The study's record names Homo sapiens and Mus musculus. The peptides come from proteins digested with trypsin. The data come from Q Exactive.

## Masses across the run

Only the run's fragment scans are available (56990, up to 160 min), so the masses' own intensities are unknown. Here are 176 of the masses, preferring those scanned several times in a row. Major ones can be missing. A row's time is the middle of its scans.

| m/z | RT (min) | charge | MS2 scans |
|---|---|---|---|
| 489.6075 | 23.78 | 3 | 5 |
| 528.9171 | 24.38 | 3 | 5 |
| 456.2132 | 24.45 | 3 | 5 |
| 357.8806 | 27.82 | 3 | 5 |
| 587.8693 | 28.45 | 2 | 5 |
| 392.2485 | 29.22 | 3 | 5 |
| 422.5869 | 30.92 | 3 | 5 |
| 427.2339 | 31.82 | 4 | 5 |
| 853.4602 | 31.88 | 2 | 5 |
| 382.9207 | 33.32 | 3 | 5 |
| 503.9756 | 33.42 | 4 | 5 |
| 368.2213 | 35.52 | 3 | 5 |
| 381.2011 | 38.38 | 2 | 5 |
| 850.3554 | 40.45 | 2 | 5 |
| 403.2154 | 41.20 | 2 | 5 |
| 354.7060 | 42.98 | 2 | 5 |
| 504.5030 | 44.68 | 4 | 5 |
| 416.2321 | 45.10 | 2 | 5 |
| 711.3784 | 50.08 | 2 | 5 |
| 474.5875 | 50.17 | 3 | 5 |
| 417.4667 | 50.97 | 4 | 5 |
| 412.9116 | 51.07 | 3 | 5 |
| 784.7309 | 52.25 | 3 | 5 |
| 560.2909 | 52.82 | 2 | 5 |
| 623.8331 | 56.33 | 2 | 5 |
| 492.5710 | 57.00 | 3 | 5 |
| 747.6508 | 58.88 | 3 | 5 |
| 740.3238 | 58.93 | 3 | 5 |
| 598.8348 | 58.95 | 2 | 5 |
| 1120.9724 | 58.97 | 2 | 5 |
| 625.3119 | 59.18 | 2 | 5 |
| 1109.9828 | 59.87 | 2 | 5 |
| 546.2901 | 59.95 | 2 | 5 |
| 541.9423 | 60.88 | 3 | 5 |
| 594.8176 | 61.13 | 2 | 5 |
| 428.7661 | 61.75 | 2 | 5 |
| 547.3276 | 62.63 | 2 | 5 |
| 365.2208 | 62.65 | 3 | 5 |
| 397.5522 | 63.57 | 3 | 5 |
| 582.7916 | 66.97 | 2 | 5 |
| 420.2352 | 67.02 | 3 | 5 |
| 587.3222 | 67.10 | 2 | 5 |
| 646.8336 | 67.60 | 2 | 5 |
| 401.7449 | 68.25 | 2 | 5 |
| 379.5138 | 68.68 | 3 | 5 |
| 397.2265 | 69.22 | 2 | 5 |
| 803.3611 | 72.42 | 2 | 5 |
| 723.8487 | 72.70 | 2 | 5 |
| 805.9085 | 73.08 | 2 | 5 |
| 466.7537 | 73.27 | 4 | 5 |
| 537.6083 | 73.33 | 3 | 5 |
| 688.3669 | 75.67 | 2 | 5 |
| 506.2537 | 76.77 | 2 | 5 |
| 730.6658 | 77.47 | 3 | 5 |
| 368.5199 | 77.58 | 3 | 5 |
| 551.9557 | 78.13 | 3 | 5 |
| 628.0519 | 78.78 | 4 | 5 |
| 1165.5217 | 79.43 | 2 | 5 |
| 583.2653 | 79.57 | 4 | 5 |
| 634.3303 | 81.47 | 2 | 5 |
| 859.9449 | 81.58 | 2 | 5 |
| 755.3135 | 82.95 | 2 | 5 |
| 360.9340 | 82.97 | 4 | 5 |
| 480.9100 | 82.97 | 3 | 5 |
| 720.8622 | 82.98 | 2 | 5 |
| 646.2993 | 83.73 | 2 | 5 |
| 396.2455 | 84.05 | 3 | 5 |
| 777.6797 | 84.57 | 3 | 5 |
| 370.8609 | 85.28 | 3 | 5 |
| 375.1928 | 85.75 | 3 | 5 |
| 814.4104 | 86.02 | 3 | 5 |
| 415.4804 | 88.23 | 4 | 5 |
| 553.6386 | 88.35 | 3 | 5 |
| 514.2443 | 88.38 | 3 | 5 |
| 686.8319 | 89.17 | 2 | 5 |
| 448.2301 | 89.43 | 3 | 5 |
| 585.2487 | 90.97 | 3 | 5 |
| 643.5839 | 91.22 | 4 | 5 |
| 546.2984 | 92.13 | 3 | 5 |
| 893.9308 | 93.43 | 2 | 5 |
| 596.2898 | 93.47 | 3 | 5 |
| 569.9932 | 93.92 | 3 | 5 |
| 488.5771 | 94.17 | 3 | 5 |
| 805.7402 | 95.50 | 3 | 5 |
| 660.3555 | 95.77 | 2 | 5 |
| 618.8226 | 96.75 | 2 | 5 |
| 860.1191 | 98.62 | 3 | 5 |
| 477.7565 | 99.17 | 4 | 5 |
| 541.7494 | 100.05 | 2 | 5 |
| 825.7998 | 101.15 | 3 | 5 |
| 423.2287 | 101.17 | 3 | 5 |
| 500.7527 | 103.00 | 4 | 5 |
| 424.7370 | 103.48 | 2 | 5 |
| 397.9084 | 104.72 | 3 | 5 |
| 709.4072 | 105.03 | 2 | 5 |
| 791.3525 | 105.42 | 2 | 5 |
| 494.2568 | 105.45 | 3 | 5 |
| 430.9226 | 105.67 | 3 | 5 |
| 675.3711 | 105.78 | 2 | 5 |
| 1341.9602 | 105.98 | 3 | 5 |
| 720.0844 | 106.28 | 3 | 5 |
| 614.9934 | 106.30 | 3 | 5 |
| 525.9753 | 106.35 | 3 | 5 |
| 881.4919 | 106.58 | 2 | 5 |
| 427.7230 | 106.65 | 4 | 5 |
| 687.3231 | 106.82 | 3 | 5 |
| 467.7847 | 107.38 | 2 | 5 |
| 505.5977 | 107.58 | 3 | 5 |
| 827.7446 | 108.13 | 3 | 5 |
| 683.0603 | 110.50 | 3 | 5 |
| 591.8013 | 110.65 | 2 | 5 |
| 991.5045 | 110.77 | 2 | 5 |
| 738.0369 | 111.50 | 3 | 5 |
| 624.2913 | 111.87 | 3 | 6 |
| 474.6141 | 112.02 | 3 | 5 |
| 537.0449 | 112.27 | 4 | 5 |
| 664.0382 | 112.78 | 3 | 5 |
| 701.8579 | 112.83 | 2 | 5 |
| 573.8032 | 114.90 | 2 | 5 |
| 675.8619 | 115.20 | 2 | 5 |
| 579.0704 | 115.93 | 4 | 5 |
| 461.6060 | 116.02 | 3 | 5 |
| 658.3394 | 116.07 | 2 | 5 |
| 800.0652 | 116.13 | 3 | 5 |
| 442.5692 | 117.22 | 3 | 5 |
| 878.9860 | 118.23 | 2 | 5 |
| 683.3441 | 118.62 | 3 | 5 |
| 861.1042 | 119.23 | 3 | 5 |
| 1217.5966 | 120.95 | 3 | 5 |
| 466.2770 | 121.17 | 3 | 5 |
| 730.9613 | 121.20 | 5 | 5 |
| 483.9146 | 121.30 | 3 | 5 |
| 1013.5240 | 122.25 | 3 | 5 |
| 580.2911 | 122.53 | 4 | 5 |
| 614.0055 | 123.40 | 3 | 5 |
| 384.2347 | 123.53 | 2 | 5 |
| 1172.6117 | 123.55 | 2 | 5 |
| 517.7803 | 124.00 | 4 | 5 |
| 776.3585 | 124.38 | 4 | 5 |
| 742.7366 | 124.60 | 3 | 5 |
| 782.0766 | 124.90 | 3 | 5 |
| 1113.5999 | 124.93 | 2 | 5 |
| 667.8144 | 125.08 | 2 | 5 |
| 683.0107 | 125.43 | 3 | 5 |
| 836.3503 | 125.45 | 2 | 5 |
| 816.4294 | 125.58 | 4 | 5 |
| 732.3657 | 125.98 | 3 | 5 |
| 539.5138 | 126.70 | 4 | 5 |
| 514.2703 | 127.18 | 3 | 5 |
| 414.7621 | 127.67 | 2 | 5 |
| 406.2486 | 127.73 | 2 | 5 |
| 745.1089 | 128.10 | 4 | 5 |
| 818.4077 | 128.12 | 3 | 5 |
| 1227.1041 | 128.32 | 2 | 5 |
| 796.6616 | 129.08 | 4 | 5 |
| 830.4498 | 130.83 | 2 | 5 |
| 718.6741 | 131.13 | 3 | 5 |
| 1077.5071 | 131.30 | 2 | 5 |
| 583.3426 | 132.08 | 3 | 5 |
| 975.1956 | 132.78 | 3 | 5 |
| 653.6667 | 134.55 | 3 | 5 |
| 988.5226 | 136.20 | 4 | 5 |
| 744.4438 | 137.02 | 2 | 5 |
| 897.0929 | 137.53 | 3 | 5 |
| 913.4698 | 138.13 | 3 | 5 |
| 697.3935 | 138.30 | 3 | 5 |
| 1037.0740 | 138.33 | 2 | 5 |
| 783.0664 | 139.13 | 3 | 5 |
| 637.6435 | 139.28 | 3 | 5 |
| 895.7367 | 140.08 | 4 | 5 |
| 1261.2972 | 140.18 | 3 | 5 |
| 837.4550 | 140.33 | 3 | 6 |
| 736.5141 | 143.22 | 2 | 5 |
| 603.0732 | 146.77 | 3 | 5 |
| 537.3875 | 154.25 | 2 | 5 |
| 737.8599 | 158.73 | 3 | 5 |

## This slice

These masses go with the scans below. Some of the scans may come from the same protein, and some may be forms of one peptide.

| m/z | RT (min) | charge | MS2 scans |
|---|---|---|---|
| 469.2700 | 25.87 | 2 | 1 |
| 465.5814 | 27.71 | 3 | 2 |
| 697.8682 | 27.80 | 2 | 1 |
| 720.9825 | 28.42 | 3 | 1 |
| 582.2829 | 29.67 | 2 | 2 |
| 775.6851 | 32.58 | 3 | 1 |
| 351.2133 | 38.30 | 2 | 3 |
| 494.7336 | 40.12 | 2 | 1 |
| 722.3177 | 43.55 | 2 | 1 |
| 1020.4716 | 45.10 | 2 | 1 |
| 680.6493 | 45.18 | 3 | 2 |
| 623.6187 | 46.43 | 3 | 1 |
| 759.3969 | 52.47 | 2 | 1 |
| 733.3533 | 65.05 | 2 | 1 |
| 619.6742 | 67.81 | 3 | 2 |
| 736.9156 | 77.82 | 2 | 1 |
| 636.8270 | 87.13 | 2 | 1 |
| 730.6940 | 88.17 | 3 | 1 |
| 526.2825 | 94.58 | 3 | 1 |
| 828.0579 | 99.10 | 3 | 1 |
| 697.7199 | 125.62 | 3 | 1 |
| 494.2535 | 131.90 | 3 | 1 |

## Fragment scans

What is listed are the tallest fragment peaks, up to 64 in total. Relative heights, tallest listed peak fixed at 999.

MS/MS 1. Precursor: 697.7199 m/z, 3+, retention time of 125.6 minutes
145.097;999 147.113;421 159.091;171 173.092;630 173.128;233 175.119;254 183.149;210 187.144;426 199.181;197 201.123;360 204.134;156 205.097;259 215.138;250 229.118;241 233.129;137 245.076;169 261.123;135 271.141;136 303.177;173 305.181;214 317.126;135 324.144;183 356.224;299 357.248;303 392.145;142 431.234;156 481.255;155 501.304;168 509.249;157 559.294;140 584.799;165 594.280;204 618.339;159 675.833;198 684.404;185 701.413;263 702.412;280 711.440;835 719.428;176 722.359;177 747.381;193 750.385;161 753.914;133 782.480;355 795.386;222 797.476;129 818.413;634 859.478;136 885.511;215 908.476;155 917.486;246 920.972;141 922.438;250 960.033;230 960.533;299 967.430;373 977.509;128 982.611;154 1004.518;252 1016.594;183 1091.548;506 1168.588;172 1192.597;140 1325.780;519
Rank 1: TANGVWHPFVTVAPLGSPLK (probable, 90%)
Protein: von Willebrand factor A domain-containing protein 8 (VWA8, A3KMH1)
Marked peaks: a2 (145.097) | y1 (147.113) | immonium W (159.091) | b2 (173.092) | internal NGV (271.141) | y7(2+) (356.224) | y3 (357.248) | internal HPFV (481.255) | y5 (501.304) | y7 (711.440) | y8 (782.480) | y18(2+) (960.033) | y18(2+) 13C (960.533) | b10-H2O (1091.548) | b11-H2O (1192.597) | y13 (1325.780)
Another precursor seems to contribute: FGVSSVAEAMALGR [z=2] - y1 (175.119) | b2 (205.097) | y6 (618.339) | y7 (747.381) | y9 (917.486) | y10 (1004.518)

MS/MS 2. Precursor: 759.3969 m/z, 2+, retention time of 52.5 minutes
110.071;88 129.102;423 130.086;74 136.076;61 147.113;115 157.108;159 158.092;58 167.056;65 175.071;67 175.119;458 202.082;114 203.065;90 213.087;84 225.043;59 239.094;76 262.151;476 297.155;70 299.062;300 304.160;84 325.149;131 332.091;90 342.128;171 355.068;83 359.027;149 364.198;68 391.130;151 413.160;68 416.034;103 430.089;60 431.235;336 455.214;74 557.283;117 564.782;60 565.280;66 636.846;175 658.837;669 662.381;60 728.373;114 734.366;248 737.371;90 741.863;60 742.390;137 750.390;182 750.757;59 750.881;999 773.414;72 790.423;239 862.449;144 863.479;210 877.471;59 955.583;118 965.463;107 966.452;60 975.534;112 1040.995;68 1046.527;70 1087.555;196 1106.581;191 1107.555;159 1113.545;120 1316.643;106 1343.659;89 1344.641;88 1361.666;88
Rank 1: RFQGSTLPAEAANR (probable, 90%)
Protein: Trafficking protein particle complex subunit 9 (TRAPPC9, Q96Q05)
Marked peaks: y1-H2O (157.108) | y1-NH3 (158.092) | y1 (175.119) | y4 (431.235) | y7 (728.373) | p-H2O(2+) (750.390) | p-NH3(2+) (750.881) | b7 (790.423) | b10 (1087.555) | b13 (1343.659) | y13-NH3 (1344.641) | y13 (1361.666)

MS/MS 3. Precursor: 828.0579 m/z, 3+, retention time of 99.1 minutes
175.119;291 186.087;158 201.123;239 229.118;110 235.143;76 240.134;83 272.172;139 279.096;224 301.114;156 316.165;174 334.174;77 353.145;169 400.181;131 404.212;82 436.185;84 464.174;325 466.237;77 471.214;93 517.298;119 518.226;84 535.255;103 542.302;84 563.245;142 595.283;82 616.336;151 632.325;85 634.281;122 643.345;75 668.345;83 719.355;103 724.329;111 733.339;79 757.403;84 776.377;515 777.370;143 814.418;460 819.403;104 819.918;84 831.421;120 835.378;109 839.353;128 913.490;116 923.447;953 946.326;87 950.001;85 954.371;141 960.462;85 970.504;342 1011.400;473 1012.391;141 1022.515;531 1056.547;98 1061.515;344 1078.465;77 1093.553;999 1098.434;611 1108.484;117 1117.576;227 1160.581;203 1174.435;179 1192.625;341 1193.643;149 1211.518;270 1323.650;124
Rank 1: NPYFDKNGNPSMFGVGNTAAQPR (probable, 90%)
Protein: a variant or close relative of Trinucleotide repeat-containing gene 6A protein (TNRC6A, Q8NDV7)
Marked peaks: y1 (175.119) | y2 (272.172) | y5 (542.302) | y6 (643.345) | y7 (757.403) | y8 (814.418) | y9 (913.490) | y18(2+) (923.447) | y10 (970.504) | y11 (1117.576)
Another precursor seems to contribute: YDGQVAVFGSDLQEK [z=2] - b2 (279.096) | y3 (404.212) | b4 (464.174) | y4 (517.298) | b5 (563.245) | y5 (632.325) | b6 (634.281) | y6 (719.355) | y7 (776.377) | y9 (1022.515) | y10 (1093.553) | y11 (1192.625)

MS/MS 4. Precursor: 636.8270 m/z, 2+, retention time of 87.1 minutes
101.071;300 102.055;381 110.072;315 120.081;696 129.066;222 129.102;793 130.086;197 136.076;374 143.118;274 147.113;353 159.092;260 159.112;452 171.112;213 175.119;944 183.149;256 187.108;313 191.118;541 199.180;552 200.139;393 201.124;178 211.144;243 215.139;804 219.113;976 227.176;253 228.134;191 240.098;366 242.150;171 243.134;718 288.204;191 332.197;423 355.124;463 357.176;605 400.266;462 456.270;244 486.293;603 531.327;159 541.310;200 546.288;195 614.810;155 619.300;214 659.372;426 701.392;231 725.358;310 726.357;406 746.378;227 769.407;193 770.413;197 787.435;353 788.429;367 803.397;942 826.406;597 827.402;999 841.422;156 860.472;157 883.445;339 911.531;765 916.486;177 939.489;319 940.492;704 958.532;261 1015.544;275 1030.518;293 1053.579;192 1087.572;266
Rank 1: LENIGMEPLEK (confident, 99%)
Protein: Trafficking protein particle complex subunit 9 (TRAPPC9, Q96Q05)
Marked peaks: immonium E (102.055) | y1-H2O (129.102) | y1-NH3 (130.086) | y1 (147.113) | a2 (215.139) | b2 (243.134) | b3 (357.176) | y4 (486.293) | y6 (746.378) | y7 (803.397) | y8 (916.486) | y9 (1030.518)
Another precursor seems to contribute: AFIITGQTYTR [z=2] - y1 (175.119) | b2 (219.113) | b3 (332.197) | y6 (725.358) | y7 (826.406) | y8 (939.489)

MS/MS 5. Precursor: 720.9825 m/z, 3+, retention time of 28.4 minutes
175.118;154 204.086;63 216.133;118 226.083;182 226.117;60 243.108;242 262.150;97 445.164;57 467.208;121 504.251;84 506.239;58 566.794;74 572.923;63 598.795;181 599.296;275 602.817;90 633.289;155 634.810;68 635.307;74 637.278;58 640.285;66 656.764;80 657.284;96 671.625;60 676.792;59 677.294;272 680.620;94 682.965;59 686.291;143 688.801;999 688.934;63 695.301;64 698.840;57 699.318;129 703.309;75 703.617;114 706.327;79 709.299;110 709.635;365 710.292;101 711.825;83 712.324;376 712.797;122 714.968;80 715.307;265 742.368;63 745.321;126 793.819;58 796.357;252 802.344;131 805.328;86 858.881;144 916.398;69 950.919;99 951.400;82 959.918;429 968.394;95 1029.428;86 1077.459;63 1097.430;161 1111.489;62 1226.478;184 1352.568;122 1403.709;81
Rank 1: NQSDINHSTSGSHYENSQR (confident, 99%)
Protein: Trinucleotide repeat-containing gene 6A protein (TNRC6A, Q8NDV7)
Marked peaks: y1 (175.118) | b2-NH3 (226.083) | b2 (243.108) | b4 (445.164) | y7(2+) (467.208) | y4 (504.251) | y5 (633.289) | y12(2+) (676.792) | y18(3+) (682.965) | p-H2O(3+) (714.968) | p-NH3(3+) (715.307) | y13(2+) (745.321) | y14-NH3(2+) (793.819) | y6 (796.357) | y14(2+) (802.344) | y15(2+) (858.881) | y16(2+) (916.398) | y17-H2O(2+) (950.919) | y17-NH3(2+) (951.400) | y17(2+) (959.918) | y9 (1077.459) | y12 (1352.568)

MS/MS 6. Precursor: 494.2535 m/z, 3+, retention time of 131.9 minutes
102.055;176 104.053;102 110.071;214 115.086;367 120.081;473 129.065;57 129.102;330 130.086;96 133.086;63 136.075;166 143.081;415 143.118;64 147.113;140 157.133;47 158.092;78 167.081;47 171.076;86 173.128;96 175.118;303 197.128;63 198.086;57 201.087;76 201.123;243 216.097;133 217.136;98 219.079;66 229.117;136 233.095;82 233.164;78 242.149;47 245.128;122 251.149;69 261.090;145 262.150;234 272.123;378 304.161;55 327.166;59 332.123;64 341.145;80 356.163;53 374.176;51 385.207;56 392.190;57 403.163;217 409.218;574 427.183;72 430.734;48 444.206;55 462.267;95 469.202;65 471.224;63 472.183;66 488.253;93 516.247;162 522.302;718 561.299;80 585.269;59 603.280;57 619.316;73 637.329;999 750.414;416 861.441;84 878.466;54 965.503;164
Rank 1: AAEMLSQLDLFSR (confident, 99%)
Protein: Immunoglobulin-binding protein 1 (IGBP1, P78318)
Marked peaks: immonium E (102.055) | immonium M (104.053) | a2 (115.086) | immonium F (120.081) | b2 (143.081) | y1-NH3 (158.092) | internal LS-CO (173.128) | y1 (175.118) | internal SQ-H2O (198.086) | internal AE (201.087) | internal LS (201.123) | internal SQ (216.097) | internal LD (229.117) | internal EM-CO (233.095) | internal QL (242.149) | internal EM (261.090) | y2 (262.150) | b3 (272.123) | internal EML-H2O (356.163) | internal EML (374.176) | y3-NH3 (392.190) | b4 (403.163) | y3 (409.218) | y7-H2O(2+) (430.734) | internal SQLD (444.206) | p-H2O(3+) (488.253) | b5 (516.247) | y4 (522.302) | b6-H2O (585.269) | b6 (603.280) | y5-H2O (619.316) | y5 (637.329) | y6 (750.414) | y7-NH3 (861.441) | y7 (878.466) | y8 (965.503)

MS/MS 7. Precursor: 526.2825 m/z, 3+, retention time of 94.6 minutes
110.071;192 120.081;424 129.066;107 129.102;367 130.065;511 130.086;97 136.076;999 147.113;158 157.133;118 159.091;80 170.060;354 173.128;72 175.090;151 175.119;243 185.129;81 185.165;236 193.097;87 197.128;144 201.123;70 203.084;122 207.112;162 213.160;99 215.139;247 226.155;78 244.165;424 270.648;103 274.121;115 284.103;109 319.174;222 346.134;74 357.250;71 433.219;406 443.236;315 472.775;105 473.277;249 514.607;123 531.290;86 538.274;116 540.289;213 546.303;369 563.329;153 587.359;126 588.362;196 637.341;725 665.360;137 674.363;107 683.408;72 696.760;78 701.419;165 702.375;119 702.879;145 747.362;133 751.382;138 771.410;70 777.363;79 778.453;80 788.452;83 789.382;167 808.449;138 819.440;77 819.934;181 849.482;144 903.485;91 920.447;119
Rank 1: RFELQDSGSSLLPK (confident, 99%)
Protein: von Willebrand factor A domain-containing protein 8 (VWA8, A3KMH1)
Marked peaks: immonium F (120.081) | y1-H2O (129.102) | y1-NH3 (130.086) | y1 (147.113) | y2-H2O (226.155) | y2 (244.165) | y3 (357.250) | b3 (433.219) | y9-H2O(2+) (443.236) | b4 (546.303) | y12(2+) (637.341) | b5 (674.363) | y7-H2O (683.408) | y7 (701.419) | y8 (788.452) | b6 (789.382) | y9 (903.485)

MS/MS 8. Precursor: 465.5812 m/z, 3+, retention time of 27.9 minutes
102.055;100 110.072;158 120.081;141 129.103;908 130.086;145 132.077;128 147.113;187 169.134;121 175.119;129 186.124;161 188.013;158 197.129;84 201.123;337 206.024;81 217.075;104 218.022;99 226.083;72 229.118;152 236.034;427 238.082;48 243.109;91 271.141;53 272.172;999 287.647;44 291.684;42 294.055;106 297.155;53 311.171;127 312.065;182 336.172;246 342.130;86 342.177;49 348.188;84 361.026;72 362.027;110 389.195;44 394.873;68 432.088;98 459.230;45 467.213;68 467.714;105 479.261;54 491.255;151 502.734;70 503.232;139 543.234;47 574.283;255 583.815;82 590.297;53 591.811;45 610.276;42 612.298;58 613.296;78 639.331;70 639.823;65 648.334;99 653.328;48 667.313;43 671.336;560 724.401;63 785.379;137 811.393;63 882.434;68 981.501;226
Rank 1: VEGKPVNPPESNK (confident, 99%)
Protein: Trafficking protein particle complex subunit 9 (TRAPPC9, Q96Q05)
Marked peaks: immonium E (102.055) | y1-H2O (129.103) | y1-NH3 (130.086) | y1 (147.113) | a2 (201.123) | b2 (229.118) | y5(2+) (287.647) | internal PVN (311.171) | y6(2+) (336.172) | y3 (348.188) | y9(2+) (491.255) | y5 (574.283) | y11(2+) (583.815) | y12-H2O(2+) (639.331) | y12-NH3(2+) (639.823) | y12(2+) (648.334) | y6-H2O (653.328) | y6 (671.336) | b7 (724.401) | y7 (785.379) | y9 (981.501)

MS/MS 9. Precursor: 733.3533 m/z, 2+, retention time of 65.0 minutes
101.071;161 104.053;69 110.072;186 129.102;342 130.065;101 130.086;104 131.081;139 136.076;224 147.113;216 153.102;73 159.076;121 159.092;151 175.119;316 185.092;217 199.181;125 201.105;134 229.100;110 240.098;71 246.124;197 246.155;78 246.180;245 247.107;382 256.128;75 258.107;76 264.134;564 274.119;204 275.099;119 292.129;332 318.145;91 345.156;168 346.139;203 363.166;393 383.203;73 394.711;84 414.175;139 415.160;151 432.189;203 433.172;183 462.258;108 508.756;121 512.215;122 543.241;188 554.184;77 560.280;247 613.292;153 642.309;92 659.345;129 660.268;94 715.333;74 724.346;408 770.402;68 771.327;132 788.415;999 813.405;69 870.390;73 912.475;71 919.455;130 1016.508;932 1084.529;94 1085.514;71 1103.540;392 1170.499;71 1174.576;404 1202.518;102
Rank 1: QYASPMPTQTDVK (confident, 99%)
Protein: EH domain-binding protein 1 (EHBP1, Q8NDI1)
Marked peaks: a1 (101.071) | immonium M (104.053) | y1-H2O (129.102) | y1-NH3 (130.086) | internal AS-CO (131.081) | immonium Y (136.076) | y1 (147.113) | internal AS (159.076) | internal SP (185.092) | internal PM-CO (201.105) | internal PM (229.100) | y2 (246.180) | internal ASP (256.128) | a2 (264.134) | b2-H2O (274.119) | b2-NH3 (275.099) | b2 (292.129) | b3-H2O (345.156) | b3-NH3 (346.139) | b3 (363.166) | y7(2+) (394.711) | b4-H2O (432.189) | b4-NH3 (433.172) | y4 (462.258) | y9(2+) (508.756) | internal PTQTD (543.241) | internal PTQTDV (642.309) | p-H2O(2+) (724.346) | y7-H2O (770.402) | y7 (788.415) | y8 (919.455) | y9 (1016.508) | y10 (1103.540) | y11 (1174.576) | b11-H2O (1202.518)

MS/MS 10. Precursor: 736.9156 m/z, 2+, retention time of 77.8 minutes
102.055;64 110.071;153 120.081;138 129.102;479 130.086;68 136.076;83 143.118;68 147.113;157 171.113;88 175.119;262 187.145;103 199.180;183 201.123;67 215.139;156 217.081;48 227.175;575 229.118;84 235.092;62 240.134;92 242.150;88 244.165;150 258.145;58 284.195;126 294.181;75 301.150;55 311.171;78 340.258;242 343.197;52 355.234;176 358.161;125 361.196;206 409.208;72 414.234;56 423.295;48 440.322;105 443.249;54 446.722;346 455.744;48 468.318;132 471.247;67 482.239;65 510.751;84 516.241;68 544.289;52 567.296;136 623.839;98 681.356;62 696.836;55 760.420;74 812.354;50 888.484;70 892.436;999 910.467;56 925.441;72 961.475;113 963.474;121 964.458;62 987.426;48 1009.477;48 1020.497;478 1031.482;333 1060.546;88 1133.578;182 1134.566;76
Rank 1: LLLLGAPGGHGGPASR (probable, 90%)
Protein: von Willebrand factor A domain-containing protein 8 (VWA8, A3KMH1)
Marked peaks: immonium H (110.071) | internal LG-CO (143.118) | internal LG (171.113) | y1 (175.119) | a2 (199.180) | b2 (227.175) | internal LGA (242.150) | internal LLG (284.195) | b3 (340.258) | internal LLGA (355.234) | y10(2+) (446.722) | y11(2+) (482.239) | y12(2+) (510.751) | y6 (544.289) | y13(2+) (567.296) | y14(2+) (623.839) | y10 (892.436) | y11 (963.474) | y12 (1020.497) | y13 (1133.578)

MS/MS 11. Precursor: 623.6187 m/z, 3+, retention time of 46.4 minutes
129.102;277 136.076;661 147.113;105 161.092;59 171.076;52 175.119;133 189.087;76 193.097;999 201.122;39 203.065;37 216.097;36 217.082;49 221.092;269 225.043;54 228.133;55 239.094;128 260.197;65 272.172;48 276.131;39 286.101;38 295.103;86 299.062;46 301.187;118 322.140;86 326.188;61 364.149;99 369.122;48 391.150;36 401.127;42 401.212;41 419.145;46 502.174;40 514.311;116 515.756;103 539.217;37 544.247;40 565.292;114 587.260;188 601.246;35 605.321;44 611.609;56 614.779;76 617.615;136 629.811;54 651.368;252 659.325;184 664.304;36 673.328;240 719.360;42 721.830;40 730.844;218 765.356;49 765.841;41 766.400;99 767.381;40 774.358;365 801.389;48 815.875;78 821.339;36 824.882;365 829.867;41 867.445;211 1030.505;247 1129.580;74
Rank 1: GYTSDSEVYTDHGRPGK (confident, 99%)
Protein: Golgi-specific brefeldin A-resistance guanine nucleotide exchange factor 1 (GBF1, Q92538)
Marked peaks: y1-H2O (129.102) | immonium Y (136.076) | y1 (147.113) | internal TS-CO (161.092) | internal TS-H2O (171.076) | internal TS (189.087) | a2 (193.097) | internal SD (203.065) | internal SE (217.082) | b2 (221.092) | y3 (301.187) | b3 (322.140) | y6(2+) (326.188) | y5 (514.311) | y9(2+) (515.756) | y10(2+) (565.292) | p-H2O(3+) (617.615) | y11(2+) (629.811) | y6 (651.368) | y12(2+) (673.328) | y13-H2O(2+) (721.830) | y13(2+) (730.844) | y14-H2O(2+) (765.356) | y14-NH3(2+) (765.841) | y7 (766.400) | y14(2+) (774.358) | y15-H2O(2+) (815.875) | b8-H2O (821.339) | y15(2+) (824.882) | y8 (867.445) | y9 (1030.505) | y10 (1129.580)

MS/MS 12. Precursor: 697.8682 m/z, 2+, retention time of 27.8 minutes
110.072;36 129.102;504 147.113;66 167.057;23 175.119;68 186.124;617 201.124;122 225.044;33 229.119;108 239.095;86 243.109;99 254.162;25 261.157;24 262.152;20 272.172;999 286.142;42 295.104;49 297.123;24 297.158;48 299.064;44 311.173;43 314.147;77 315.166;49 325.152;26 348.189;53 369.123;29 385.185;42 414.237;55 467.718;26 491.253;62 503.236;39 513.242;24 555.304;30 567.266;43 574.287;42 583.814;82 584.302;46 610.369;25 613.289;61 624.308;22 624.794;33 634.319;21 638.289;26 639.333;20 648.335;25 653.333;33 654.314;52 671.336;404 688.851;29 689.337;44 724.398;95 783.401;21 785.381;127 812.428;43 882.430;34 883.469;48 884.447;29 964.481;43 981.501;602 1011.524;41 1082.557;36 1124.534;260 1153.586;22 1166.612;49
The same neutral mass as scan 8, in a different charge state and at about the same time. Recurring here: that scan's y3, y5, y6, y7, y9, y9(2+), y11(2+) and y12(2+).
Rank 1: VEGKPVNPPESNK (confident, 99%)
Protein: Trafficking protein particle complex subunit 9 (TRAPPC9, Q96Q05)
Marked peaks: y1-H2O (129.102) | y1 (147.113) | a2 (201.124) | b2 (229.119) | y2 (261.157) | b3 (286.142) | internal EGK-H2O (297.158) | internal PVN (311.173) | internal EGK (315.166) | y3 (348.189) | b4 (414.237) | y9(2+) (491.253) | y10(2+) (555.304) | y5 (574.287) | y11(2+) (583.814) | internal PVNPPE (634.319) | y12-H2O(2+) (639.333) | y12(2+) (648.335) | y6-H2O (653.333) | y6-NH3 (654.314) | y6 (671.336) | b7 (724.398) | y7 (785.381) | y8 (884.447) | y9-NH3 (964.481) | y9 (981.501) | y11 (1166.612)
Another precursor seems to contribute: NQAAQAAKPEDPR [z=2] - y1 (175.119) | b2 (243.109) | y2 (272.172) | b3 (314.147) | b4 (385.185) | b5 (513.242) | y7 (812.428) | y8 (883.469) | y9 (1011.524) | y10 (1082.557) | b11 (1124.534)

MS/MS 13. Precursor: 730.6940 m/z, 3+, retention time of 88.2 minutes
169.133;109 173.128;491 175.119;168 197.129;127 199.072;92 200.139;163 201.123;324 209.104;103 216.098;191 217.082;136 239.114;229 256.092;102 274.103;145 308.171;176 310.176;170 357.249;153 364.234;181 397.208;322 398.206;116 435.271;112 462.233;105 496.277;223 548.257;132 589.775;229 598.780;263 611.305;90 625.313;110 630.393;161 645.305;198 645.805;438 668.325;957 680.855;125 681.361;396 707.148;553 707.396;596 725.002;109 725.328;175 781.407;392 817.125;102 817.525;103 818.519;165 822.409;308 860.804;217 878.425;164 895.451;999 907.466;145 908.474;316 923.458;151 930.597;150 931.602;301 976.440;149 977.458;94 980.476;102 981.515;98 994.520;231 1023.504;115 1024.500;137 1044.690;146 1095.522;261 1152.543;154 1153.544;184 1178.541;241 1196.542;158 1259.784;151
Rank 1: LLHAGSGADTGDTVNIGDVSYK (confident, 99%)
Protein: von Willebrand factor A domain-containing protein 8 (VWA8, A3KMH1)
Marked peaks: internal TV-CO (173.128) | internal DT-H2O (199.072) | internal TV (201.123) | internal HA (209.104) | internal AGS (216.098) | internal DT (217.082) | internal DTG-H2O (256.092) | internal DTG (274.103) | y2 (310.176) | b3 (364.234) | y3 (397.208) | b4 (435.271) | b10(2+) (462.233) | y4 (496.277) | b12(2+) (548.257) | b13-H2O(2+) (589.775) | b13(2+) (598.780) | y5 (611.305) | y6 (668.325) | y7 (781.407) | b9 (822.409) | y8-NH3 (878.425) | y8 (895.451) | b10 (923.458) | b11 (980.476) | y9 (994.520) | b13-H2O (1178.541)

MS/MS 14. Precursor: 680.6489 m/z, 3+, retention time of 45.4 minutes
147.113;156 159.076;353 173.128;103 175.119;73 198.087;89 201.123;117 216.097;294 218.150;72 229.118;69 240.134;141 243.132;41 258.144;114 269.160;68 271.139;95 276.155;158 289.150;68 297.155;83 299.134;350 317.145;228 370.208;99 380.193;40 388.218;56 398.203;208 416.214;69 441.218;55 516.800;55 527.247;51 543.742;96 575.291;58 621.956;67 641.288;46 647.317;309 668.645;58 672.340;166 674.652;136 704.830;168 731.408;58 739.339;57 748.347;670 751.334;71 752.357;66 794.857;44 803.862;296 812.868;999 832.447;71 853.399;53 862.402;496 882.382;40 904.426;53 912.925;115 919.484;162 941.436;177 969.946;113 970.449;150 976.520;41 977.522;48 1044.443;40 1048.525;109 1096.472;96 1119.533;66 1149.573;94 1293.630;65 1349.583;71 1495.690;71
Rank 1: TGGTVESDGSTESTGRLEEK (confident, 99%)
Protein: Trinucleotide repeat-containing gene 6A protein (TNRC6A, Q8NDV7)
Marked peaks: y1 (147.113) | b2 (159.076) | internal TV-CO (173.128) | b3-H2O (198.087) | internal TV (201.123) | b3 (216.097) | internal VE (229.118) | internal LE (243.132) | y2-H2O (258.144) | y2 (276.155) | a4 (289.150) | b4-H2O (299.134) | b4 (317.145) | a5 (388.218) | b5-H2O (398.203) | b5 (416.214) | b6-H2O (527.247) | y10(2+) (575.291) | y12(2+) (647.317) | p-H2O(3+) (674.652) | y13(2+) (704.830) | y6 (731.408) | y14-H2O(2+) (739.339) | y14(2+) (748.347) | y15-H2O(2+) (803.862) | y15(2+) (812.868) | y7 (832.447) | y16-H2O(2+) (853.399) | y16(2+) (862.402) | y17(2+) (912.925) | y8 (919.484) | y18(2+) (941.436) | y19(2+) (969.946) | y19(2+) 13C (970.449) | y9 (1048.525) | y10 (1149.573) | y12 (1293.630) | y14 (1495.690)

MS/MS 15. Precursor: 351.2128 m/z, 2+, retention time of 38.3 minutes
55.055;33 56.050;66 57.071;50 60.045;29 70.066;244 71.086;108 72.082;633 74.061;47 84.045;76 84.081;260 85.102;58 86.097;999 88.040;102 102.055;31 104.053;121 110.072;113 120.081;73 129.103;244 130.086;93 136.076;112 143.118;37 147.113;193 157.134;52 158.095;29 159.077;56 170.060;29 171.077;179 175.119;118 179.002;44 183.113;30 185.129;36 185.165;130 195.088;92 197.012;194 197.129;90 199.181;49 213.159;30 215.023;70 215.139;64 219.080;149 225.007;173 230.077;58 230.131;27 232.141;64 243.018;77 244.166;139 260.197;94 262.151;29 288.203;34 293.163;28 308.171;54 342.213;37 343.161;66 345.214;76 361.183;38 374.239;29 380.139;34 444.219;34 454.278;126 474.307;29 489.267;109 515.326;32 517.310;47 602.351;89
Rank 1: SVGLTPK (likely, 75%); alternatively none of these (unlikely, 25%)
Protein: Spermatogenesis-associated protein 31H1 (SPATA31H1, Q68DN1), if the peptide is right
Marked peaks: a1 (60.045) | immonium P (70.066) | immonium V (72.082) | immonium T (74.061) | immonium K-NH3 (84.081) | immonium L/I (86.097) | y1-H2O (129.103) | y1-NH3 (130.086) | y1 (147.113) | y2 (244.166) | p-H2O(2+) (342.213) | y3 (345.214) | y5 (515.326)

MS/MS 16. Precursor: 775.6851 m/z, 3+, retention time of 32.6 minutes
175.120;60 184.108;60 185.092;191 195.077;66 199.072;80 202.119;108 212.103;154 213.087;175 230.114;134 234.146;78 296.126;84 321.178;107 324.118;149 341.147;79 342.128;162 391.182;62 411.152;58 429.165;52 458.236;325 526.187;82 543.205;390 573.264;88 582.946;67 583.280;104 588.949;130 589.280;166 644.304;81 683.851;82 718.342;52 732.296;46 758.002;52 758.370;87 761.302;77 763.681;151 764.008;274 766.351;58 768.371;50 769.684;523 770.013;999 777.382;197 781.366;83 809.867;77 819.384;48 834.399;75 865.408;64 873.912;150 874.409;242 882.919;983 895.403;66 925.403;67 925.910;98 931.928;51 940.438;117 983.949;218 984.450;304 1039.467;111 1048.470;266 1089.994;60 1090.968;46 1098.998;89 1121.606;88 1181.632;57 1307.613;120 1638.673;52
Rank 1: QTESDPDADRTTLNHADHSSK (confident, 99%)
Protein: EH domain-binding protein 1 (EHBP1, Q8NDI1)
Marked peaks: a2 (202.119) | b2-H2O (212.103) | b2-NH3 (213.087) | b2 (230.114) | y2 (234.146) | y3 (321.178) | b3-H2O (341.147) | b3-NH3 (342.128) | y7(2+) (391.182) | b4-NH3 (429.165) | y4 (458.236) | b5-H2O (543.205) | y5 (573.264) | y6 (644.304) | y12(2+) (683.851) | y14-NH3(2+) (768.371) | p-H2O(3+) (769.684) | p-NH3(3+) (770.013) | y7 (781.366) | y15(2+) (834.399) | y16-H2O(2+) (873.912) | y16-NH3(2+) (874.409) | y16(2+) (882.919) | y8 (895.403) | b17-H2O(2+) (925.403) | b17-H2O(2+) 13C (925.910) | y17-NH3(2+) (931.928) | y17(2+) (940.438) | y18(2+) (983.949) | y18(2+) 13C (984.450) | y19-H2O(2+) (1039.467) | y19(2+) (1048.470) | y20-H2O(2+) (1089.994) | y20(2+) (1098.998)

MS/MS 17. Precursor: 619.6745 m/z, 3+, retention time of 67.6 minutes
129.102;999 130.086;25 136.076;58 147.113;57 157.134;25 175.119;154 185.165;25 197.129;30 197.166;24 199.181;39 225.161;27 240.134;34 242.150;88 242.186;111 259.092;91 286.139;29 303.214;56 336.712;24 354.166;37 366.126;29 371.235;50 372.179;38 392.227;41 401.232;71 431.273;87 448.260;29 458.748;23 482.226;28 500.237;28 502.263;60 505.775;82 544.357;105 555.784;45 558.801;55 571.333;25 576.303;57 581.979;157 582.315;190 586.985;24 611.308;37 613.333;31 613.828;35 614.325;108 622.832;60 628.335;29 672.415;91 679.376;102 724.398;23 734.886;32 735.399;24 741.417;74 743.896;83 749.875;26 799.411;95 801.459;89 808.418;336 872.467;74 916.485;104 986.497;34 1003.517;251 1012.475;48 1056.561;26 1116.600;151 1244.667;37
Rank 1: LKEELQLSDEQLQKR (confident, 99%)
Protein: von Willebrand factor A domain-containing protein 8 (VWA8, A3KMH1)
Marked peaks: y1 (175.119) | b2-NH3 (225.161) | internal LQ (242.150) | b2 (242.186) | internal EE (259.092) | y2 (303.214) | y5(2+) (336.712) | internal EEL-H2O (354.166) | internal EEL (372.179) | y6-H2O(2+) (392.227) | y6(2+) (401.232) | y3 (431.273) | y7(2+) (458.748) | internal EELQ (500.237) | y8(2+) (502.263) | y4 (544.357) | y9(2+) (558.801) | y14(3+) (581.979) | y14(3+) 13C (582.315) | y10-H2O(2+) (613.828) | y10-NH3(2+) (614.325) | y10(2+) (622.832) | y5 (672.415) | y11(2+) (679.376) | y12-H2O(2+) (734.886) | b6 (741.417) | y12(2+) (743.896) | y13-H2O(2+) (799.411) | y6 (801.459) | y13(2+) (808.418) | y14(2+) (872.467) | y7 (916.485) | y8-NH3 (986.497) | y8 (1003.517) | b9 (1056.561) | y9 (1116.600) | y10 (1244.667)

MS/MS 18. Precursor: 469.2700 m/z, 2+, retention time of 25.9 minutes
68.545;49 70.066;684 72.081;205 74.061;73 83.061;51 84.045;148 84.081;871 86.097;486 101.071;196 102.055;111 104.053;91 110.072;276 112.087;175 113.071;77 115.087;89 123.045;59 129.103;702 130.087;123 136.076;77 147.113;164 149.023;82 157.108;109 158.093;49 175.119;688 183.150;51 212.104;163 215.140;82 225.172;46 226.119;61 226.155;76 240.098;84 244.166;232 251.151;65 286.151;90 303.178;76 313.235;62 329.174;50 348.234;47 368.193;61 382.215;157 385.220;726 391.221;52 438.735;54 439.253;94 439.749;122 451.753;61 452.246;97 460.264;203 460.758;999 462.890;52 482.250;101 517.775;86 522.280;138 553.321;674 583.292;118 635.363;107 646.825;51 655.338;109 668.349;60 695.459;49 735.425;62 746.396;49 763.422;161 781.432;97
Rank 1: RLDHLQR (confident, 99%)
Protein: Immunoglobulin-binding protein 1 (IGBP1, P78318)
Marked peaks: immonium Q-NH3 (84.045) | immonium L/I (86.097) | immonium Q (101.071) | immonium H (110.072) | immonium R-NH3 (112.087) | y1-H2O (157.108) | y1-NH3 (158.093) | y1 (175.119) | internal HL (251.151) | y2-NH3 (286.151) | y2 (303.178) | b3-NH3 (368.193) | b6(2+) (382.215) | b3 (385.220) | y6(2+) (391.221) | p-H2O(2+) (460.264) | p-NH3(2+) (460.758) | b4 (522.280) | y4 (553.321) | b5 (635.363) | y5 (668.349) | a6 (735.425) | b6-NH3 (746.396) | b6 (763.422) | y6 (781.432)

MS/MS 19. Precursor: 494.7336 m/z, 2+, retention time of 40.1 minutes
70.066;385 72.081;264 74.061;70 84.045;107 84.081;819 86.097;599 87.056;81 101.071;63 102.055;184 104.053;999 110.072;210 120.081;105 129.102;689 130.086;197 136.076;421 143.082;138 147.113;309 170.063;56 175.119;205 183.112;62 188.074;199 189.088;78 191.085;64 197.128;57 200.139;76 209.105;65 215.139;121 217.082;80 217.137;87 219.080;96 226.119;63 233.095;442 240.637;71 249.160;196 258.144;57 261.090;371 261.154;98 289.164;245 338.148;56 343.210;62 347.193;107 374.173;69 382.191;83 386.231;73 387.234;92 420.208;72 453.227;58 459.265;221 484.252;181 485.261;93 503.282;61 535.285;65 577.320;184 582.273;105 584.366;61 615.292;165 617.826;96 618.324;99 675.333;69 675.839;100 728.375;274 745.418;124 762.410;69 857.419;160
Rank 1: MELMHAEK (confident, 99%)
Protein: U3 small nucleolar RNA-associated protein 6 homolog (UTP6, Q9NYH9)
Marked peaks: immonium E-H2O (84.045) | immonium K-NH3 (84.081) | immonium L/I (86.097) | immonium E (102.055) | immonium M (104.053) | immonium H (110.072) | y1-H2O (129.102) | y1-NH3 (130.086) | y1 (147.113) | a2 (233.095) | y2-H2O (258.144) | b2 (261.090) | internal HAE (338.148) | y3 (347.193) | b3 (374.173) | internal LMH (382.191) | y7-H2O(2+) (420.208) | internal LMHA (453.227) | y4 (484.252) | y5 (615.292) | y6 (728.375) | y7 (857.419)

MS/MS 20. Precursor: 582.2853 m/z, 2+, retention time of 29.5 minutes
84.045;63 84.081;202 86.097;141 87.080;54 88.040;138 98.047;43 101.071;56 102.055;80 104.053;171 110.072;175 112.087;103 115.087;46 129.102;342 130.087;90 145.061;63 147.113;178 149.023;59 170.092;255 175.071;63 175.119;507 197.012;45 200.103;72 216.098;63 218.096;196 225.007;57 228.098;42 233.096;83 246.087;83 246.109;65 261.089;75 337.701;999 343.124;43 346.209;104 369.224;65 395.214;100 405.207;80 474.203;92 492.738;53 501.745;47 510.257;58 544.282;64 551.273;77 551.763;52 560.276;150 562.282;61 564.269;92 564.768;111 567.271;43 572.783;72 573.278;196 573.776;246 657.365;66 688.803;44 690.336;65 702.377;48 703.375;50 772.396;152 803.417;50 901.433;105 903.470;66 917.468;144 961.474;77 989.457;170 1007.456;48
Rank 1: SGTEDLRTER (confident, 99%)
Protein: EH domain-binding protein 1 (EHBP1, Q8NDI1)
Marked peaks: immonium E-H2O (84.045) | immonium L/I (86.097) | immonium D (88.040) | immonium E (102.055) | immonium R-NH3 (112.087) | b2 (145.061) | y1 (175.119) | b3-H2O (228.098) | b3 (246.109) | y5(2+) (337.701) | y6(2+) (395.214) | y3 (405.207) | y8-NH3(2+) (501.745) | y8(2+) (510.257) | y4-NH3 (544.282) | p-H2O(2+) (573.278) | p-NH3(2+) (573.776) | y5-NH3 (657.365) | y6-NH3 (772.396) | y7-NH3 (901.433) | b9 (989.457)

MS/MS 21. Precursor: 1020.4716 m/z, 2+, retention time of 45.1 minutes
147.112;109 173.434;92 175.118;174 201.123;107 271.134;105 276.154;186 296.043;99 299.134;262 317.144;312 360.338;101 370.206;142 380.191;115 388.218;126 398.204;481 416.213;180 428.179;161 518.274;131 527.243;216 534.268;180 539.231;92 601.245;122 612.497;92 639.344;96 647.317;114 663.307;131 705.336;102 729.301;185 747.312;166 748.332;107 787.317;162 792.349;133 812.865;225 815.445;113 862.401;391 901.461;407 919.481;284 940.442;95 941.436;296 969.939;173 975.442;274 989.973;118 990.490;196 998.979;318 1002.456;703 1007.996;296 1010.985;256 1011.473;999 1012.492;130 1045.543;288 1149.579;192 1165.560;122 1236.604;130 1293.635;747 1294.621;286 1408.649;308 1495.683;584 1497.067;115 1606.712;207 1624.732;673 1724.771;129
Same neutral mass as scan 14, at another charge and at about the same time. Shared peaks include that scan's y10, y12, y12(2+), y14, y15(2+), y16(2+), y18(2+) and y19(2+).
Rank 1: TGGTVESDGSTESTGRLEEK (confident, 99%)
Protein: Trinucleotide repeat-containing gene 6A protein (TNRC6A, Q8NDV7)
Marked peaks: y1 (147.112) | internal TV (201.123) | y2 (276.154) | b4-H2O (299.134) | b4 (317.144) | a5 (388.218) | b5-H2O (398.204) | b5 (416.213) | y4 (518.274) | b6-H2O (527.243) | y12(2+) (647.317) | b8-H2O (729.301) | b8 (747.312) | y15(2+) (812.865) | y16(2+) (862.401) | y8-H2O (901.461) | y8 (919.481) | y18(2+) (941.436) | y19(2+) (969.939) | p-H2O(2+) (1011.473) | y10 (1149.579) | y11 (1236.604) | y12 (1293.635) | y13 (1408.649) | y14 (1495.683) | y15-H2O (1606.712) | y15 (1624.732)

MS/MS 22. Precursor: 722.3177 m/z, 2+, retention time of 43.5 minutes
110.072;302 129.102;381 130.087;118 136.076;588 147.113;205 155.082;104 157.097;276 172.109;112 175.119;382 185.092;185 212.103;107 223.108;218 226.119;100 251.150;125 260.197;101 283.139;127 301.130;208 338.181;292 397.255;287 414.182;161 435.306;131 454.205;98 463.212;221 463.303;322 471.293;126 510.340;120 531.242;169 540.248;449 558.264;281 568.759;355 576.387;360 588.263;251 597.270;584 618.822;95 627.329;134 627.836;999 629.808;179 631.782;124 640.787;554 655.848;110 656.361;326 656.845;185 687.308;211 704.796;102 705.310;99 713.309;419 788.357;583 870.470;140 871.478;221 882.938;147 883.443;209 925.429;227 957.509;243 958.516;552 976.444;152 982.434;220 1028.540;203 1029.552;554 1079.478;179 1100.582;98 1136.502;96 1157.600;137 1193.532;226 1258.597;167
Rank 1: YSGGPGHTEGYYR (confident, 99%)
Protein: Trafficking protein particle complex subunit 9 (TRAPPC9, Q96Q05)
Marked peaks: immonium H (110.072) | immonium Y (136.076) | internal GP (155.082) | y1 (175.119) | internal GGP (212.103) | a2 (223.108) | y2 (338.181) | y7-H2O(2+) (454.205) | y7(2+) (463.212) | y9-H2O(2+) (531.242) | y9(2+) (540.248) | y4 (558.264) | y10(2+) (568.759) | y11-H2O(2+) (588.263) | y11(2+) (597.270) | y12-H2O(2+) (631.782) | y12(2+) (640.787) | y5 (687.308) | p-H2O(2+) (713.309) | y6 (788.357) | y8 (982.434) | y9 (1079.478) | y10 (1136.502) | y11 (1193.532)
Another precursor seems to contribute: MGPGAASGGERPNLK [z=2] - y1 (147.113) | y2 (260.197) | b5 (414.182) | y4 (471.293) | y9 (957.509) | y10 (1028.540)

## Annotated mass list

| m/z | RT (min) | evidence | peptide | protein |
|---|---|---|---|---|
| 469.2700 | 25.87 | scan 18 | RLDHLQR | IGBP1 |
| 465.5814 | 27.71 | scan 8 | VEGKPVNPPESNK | TRAPPC9 |
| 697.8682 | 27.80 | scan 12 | VEGKPVNPPESNK | TRAPPC9 |
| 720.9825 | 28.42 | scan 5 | NQSDINHSTSGSHYENSQR | TNRC6A |
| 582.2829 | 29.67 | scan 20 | SGTEDLRTER | EHBP1 |
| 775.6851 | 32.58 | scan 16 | QTESDPDADRTTLNHADHSSK | EHBP1 |
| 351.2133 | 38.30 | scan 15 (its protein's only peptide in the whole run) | SVGLTPK (uncertain) | SPATA31H1, if the peptide is right (rests on one peptide) |
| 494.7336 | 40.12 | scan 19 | MELMHAEK | UTP6 |
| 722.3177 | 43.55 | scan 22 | YSGGPGHTEGYYR | TRAPPC9 |
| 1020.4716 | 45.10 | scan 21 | TGGTVESDGSTESTGRLEEK | TNRC6A |
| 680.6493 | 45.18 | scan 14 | TGGTVESDGSTESTGRLEEK | TNRC6A |
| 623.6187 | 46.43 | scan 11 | GYTSDSEVYTDHGRPGK | GBF1 |
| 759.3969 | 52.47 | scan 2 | RFQGSTLPAEAANR | TRAPPC9 |
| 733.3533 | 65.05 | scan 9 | QYASPMPTQTDVK | EHBP1 |
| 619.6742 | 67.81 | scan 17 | LKEELQLSDEQLQKR | VWA8 |
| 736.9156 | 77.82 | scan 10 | LLLLGAPGGHGGPASR | VWA8 |
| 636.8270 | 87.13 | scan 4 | LENIGMEPLEK | TRAPPC9 |
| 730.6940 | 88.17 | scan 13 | LLHAGSGADTGDTVNIGDVSYK | VWA8 |
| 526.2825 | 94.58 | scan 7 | RFELQDSGSSLLPK | VWA8 |
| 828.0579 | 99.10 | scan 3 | NPYFDKNGNPSMFGVGNTAAQPR | a variant or close relative of TNRC6A |
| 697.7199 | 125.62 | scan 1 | TANGVWHPFVTVAPLGSPLK | VWA8 |
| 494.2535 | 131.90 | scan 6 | AAEMLSQLDLFSR | IGBP1 |

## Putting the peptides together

- Scans 1, 7, 10, 13 and 17: 5 peptides of von Willebrand factor A domain-containing protein 8 (VWA8, A3KMH1). These scans cover residues 5-20, 45-66, 361-374, 553-567 and 1160-1179 of its 1905 residues.
- Scans 2, 4, 8, 12 and 22: 4 peptides of Trafficking protein particle complex subunit 9 (TRAPPC9, Q96Q05). These scans cover residues 270-283, 738-748, 832-844 and 862-874 of its 1148 residues.
- Scans 3, 5, 14 and 21: 3 peptides of Trinucleotide repeat-containing gene 6A protein (TNRC6A, Q8NDV7) or of its close relatives.
- Scans 6 and 18: 2 peptides of Immunoglobulin-binding protein 1 (IGBP1, P78318). These scans cover residues 52-64 and 98-104 of its 339 residues.
- Scans 9, 16 and 20: 3 peptides of EH domain-binding protein 1 (EHBP1, Q8NDI1). These scans cover residues 123-135, 784-804 and 983-992 of its 1231 residues.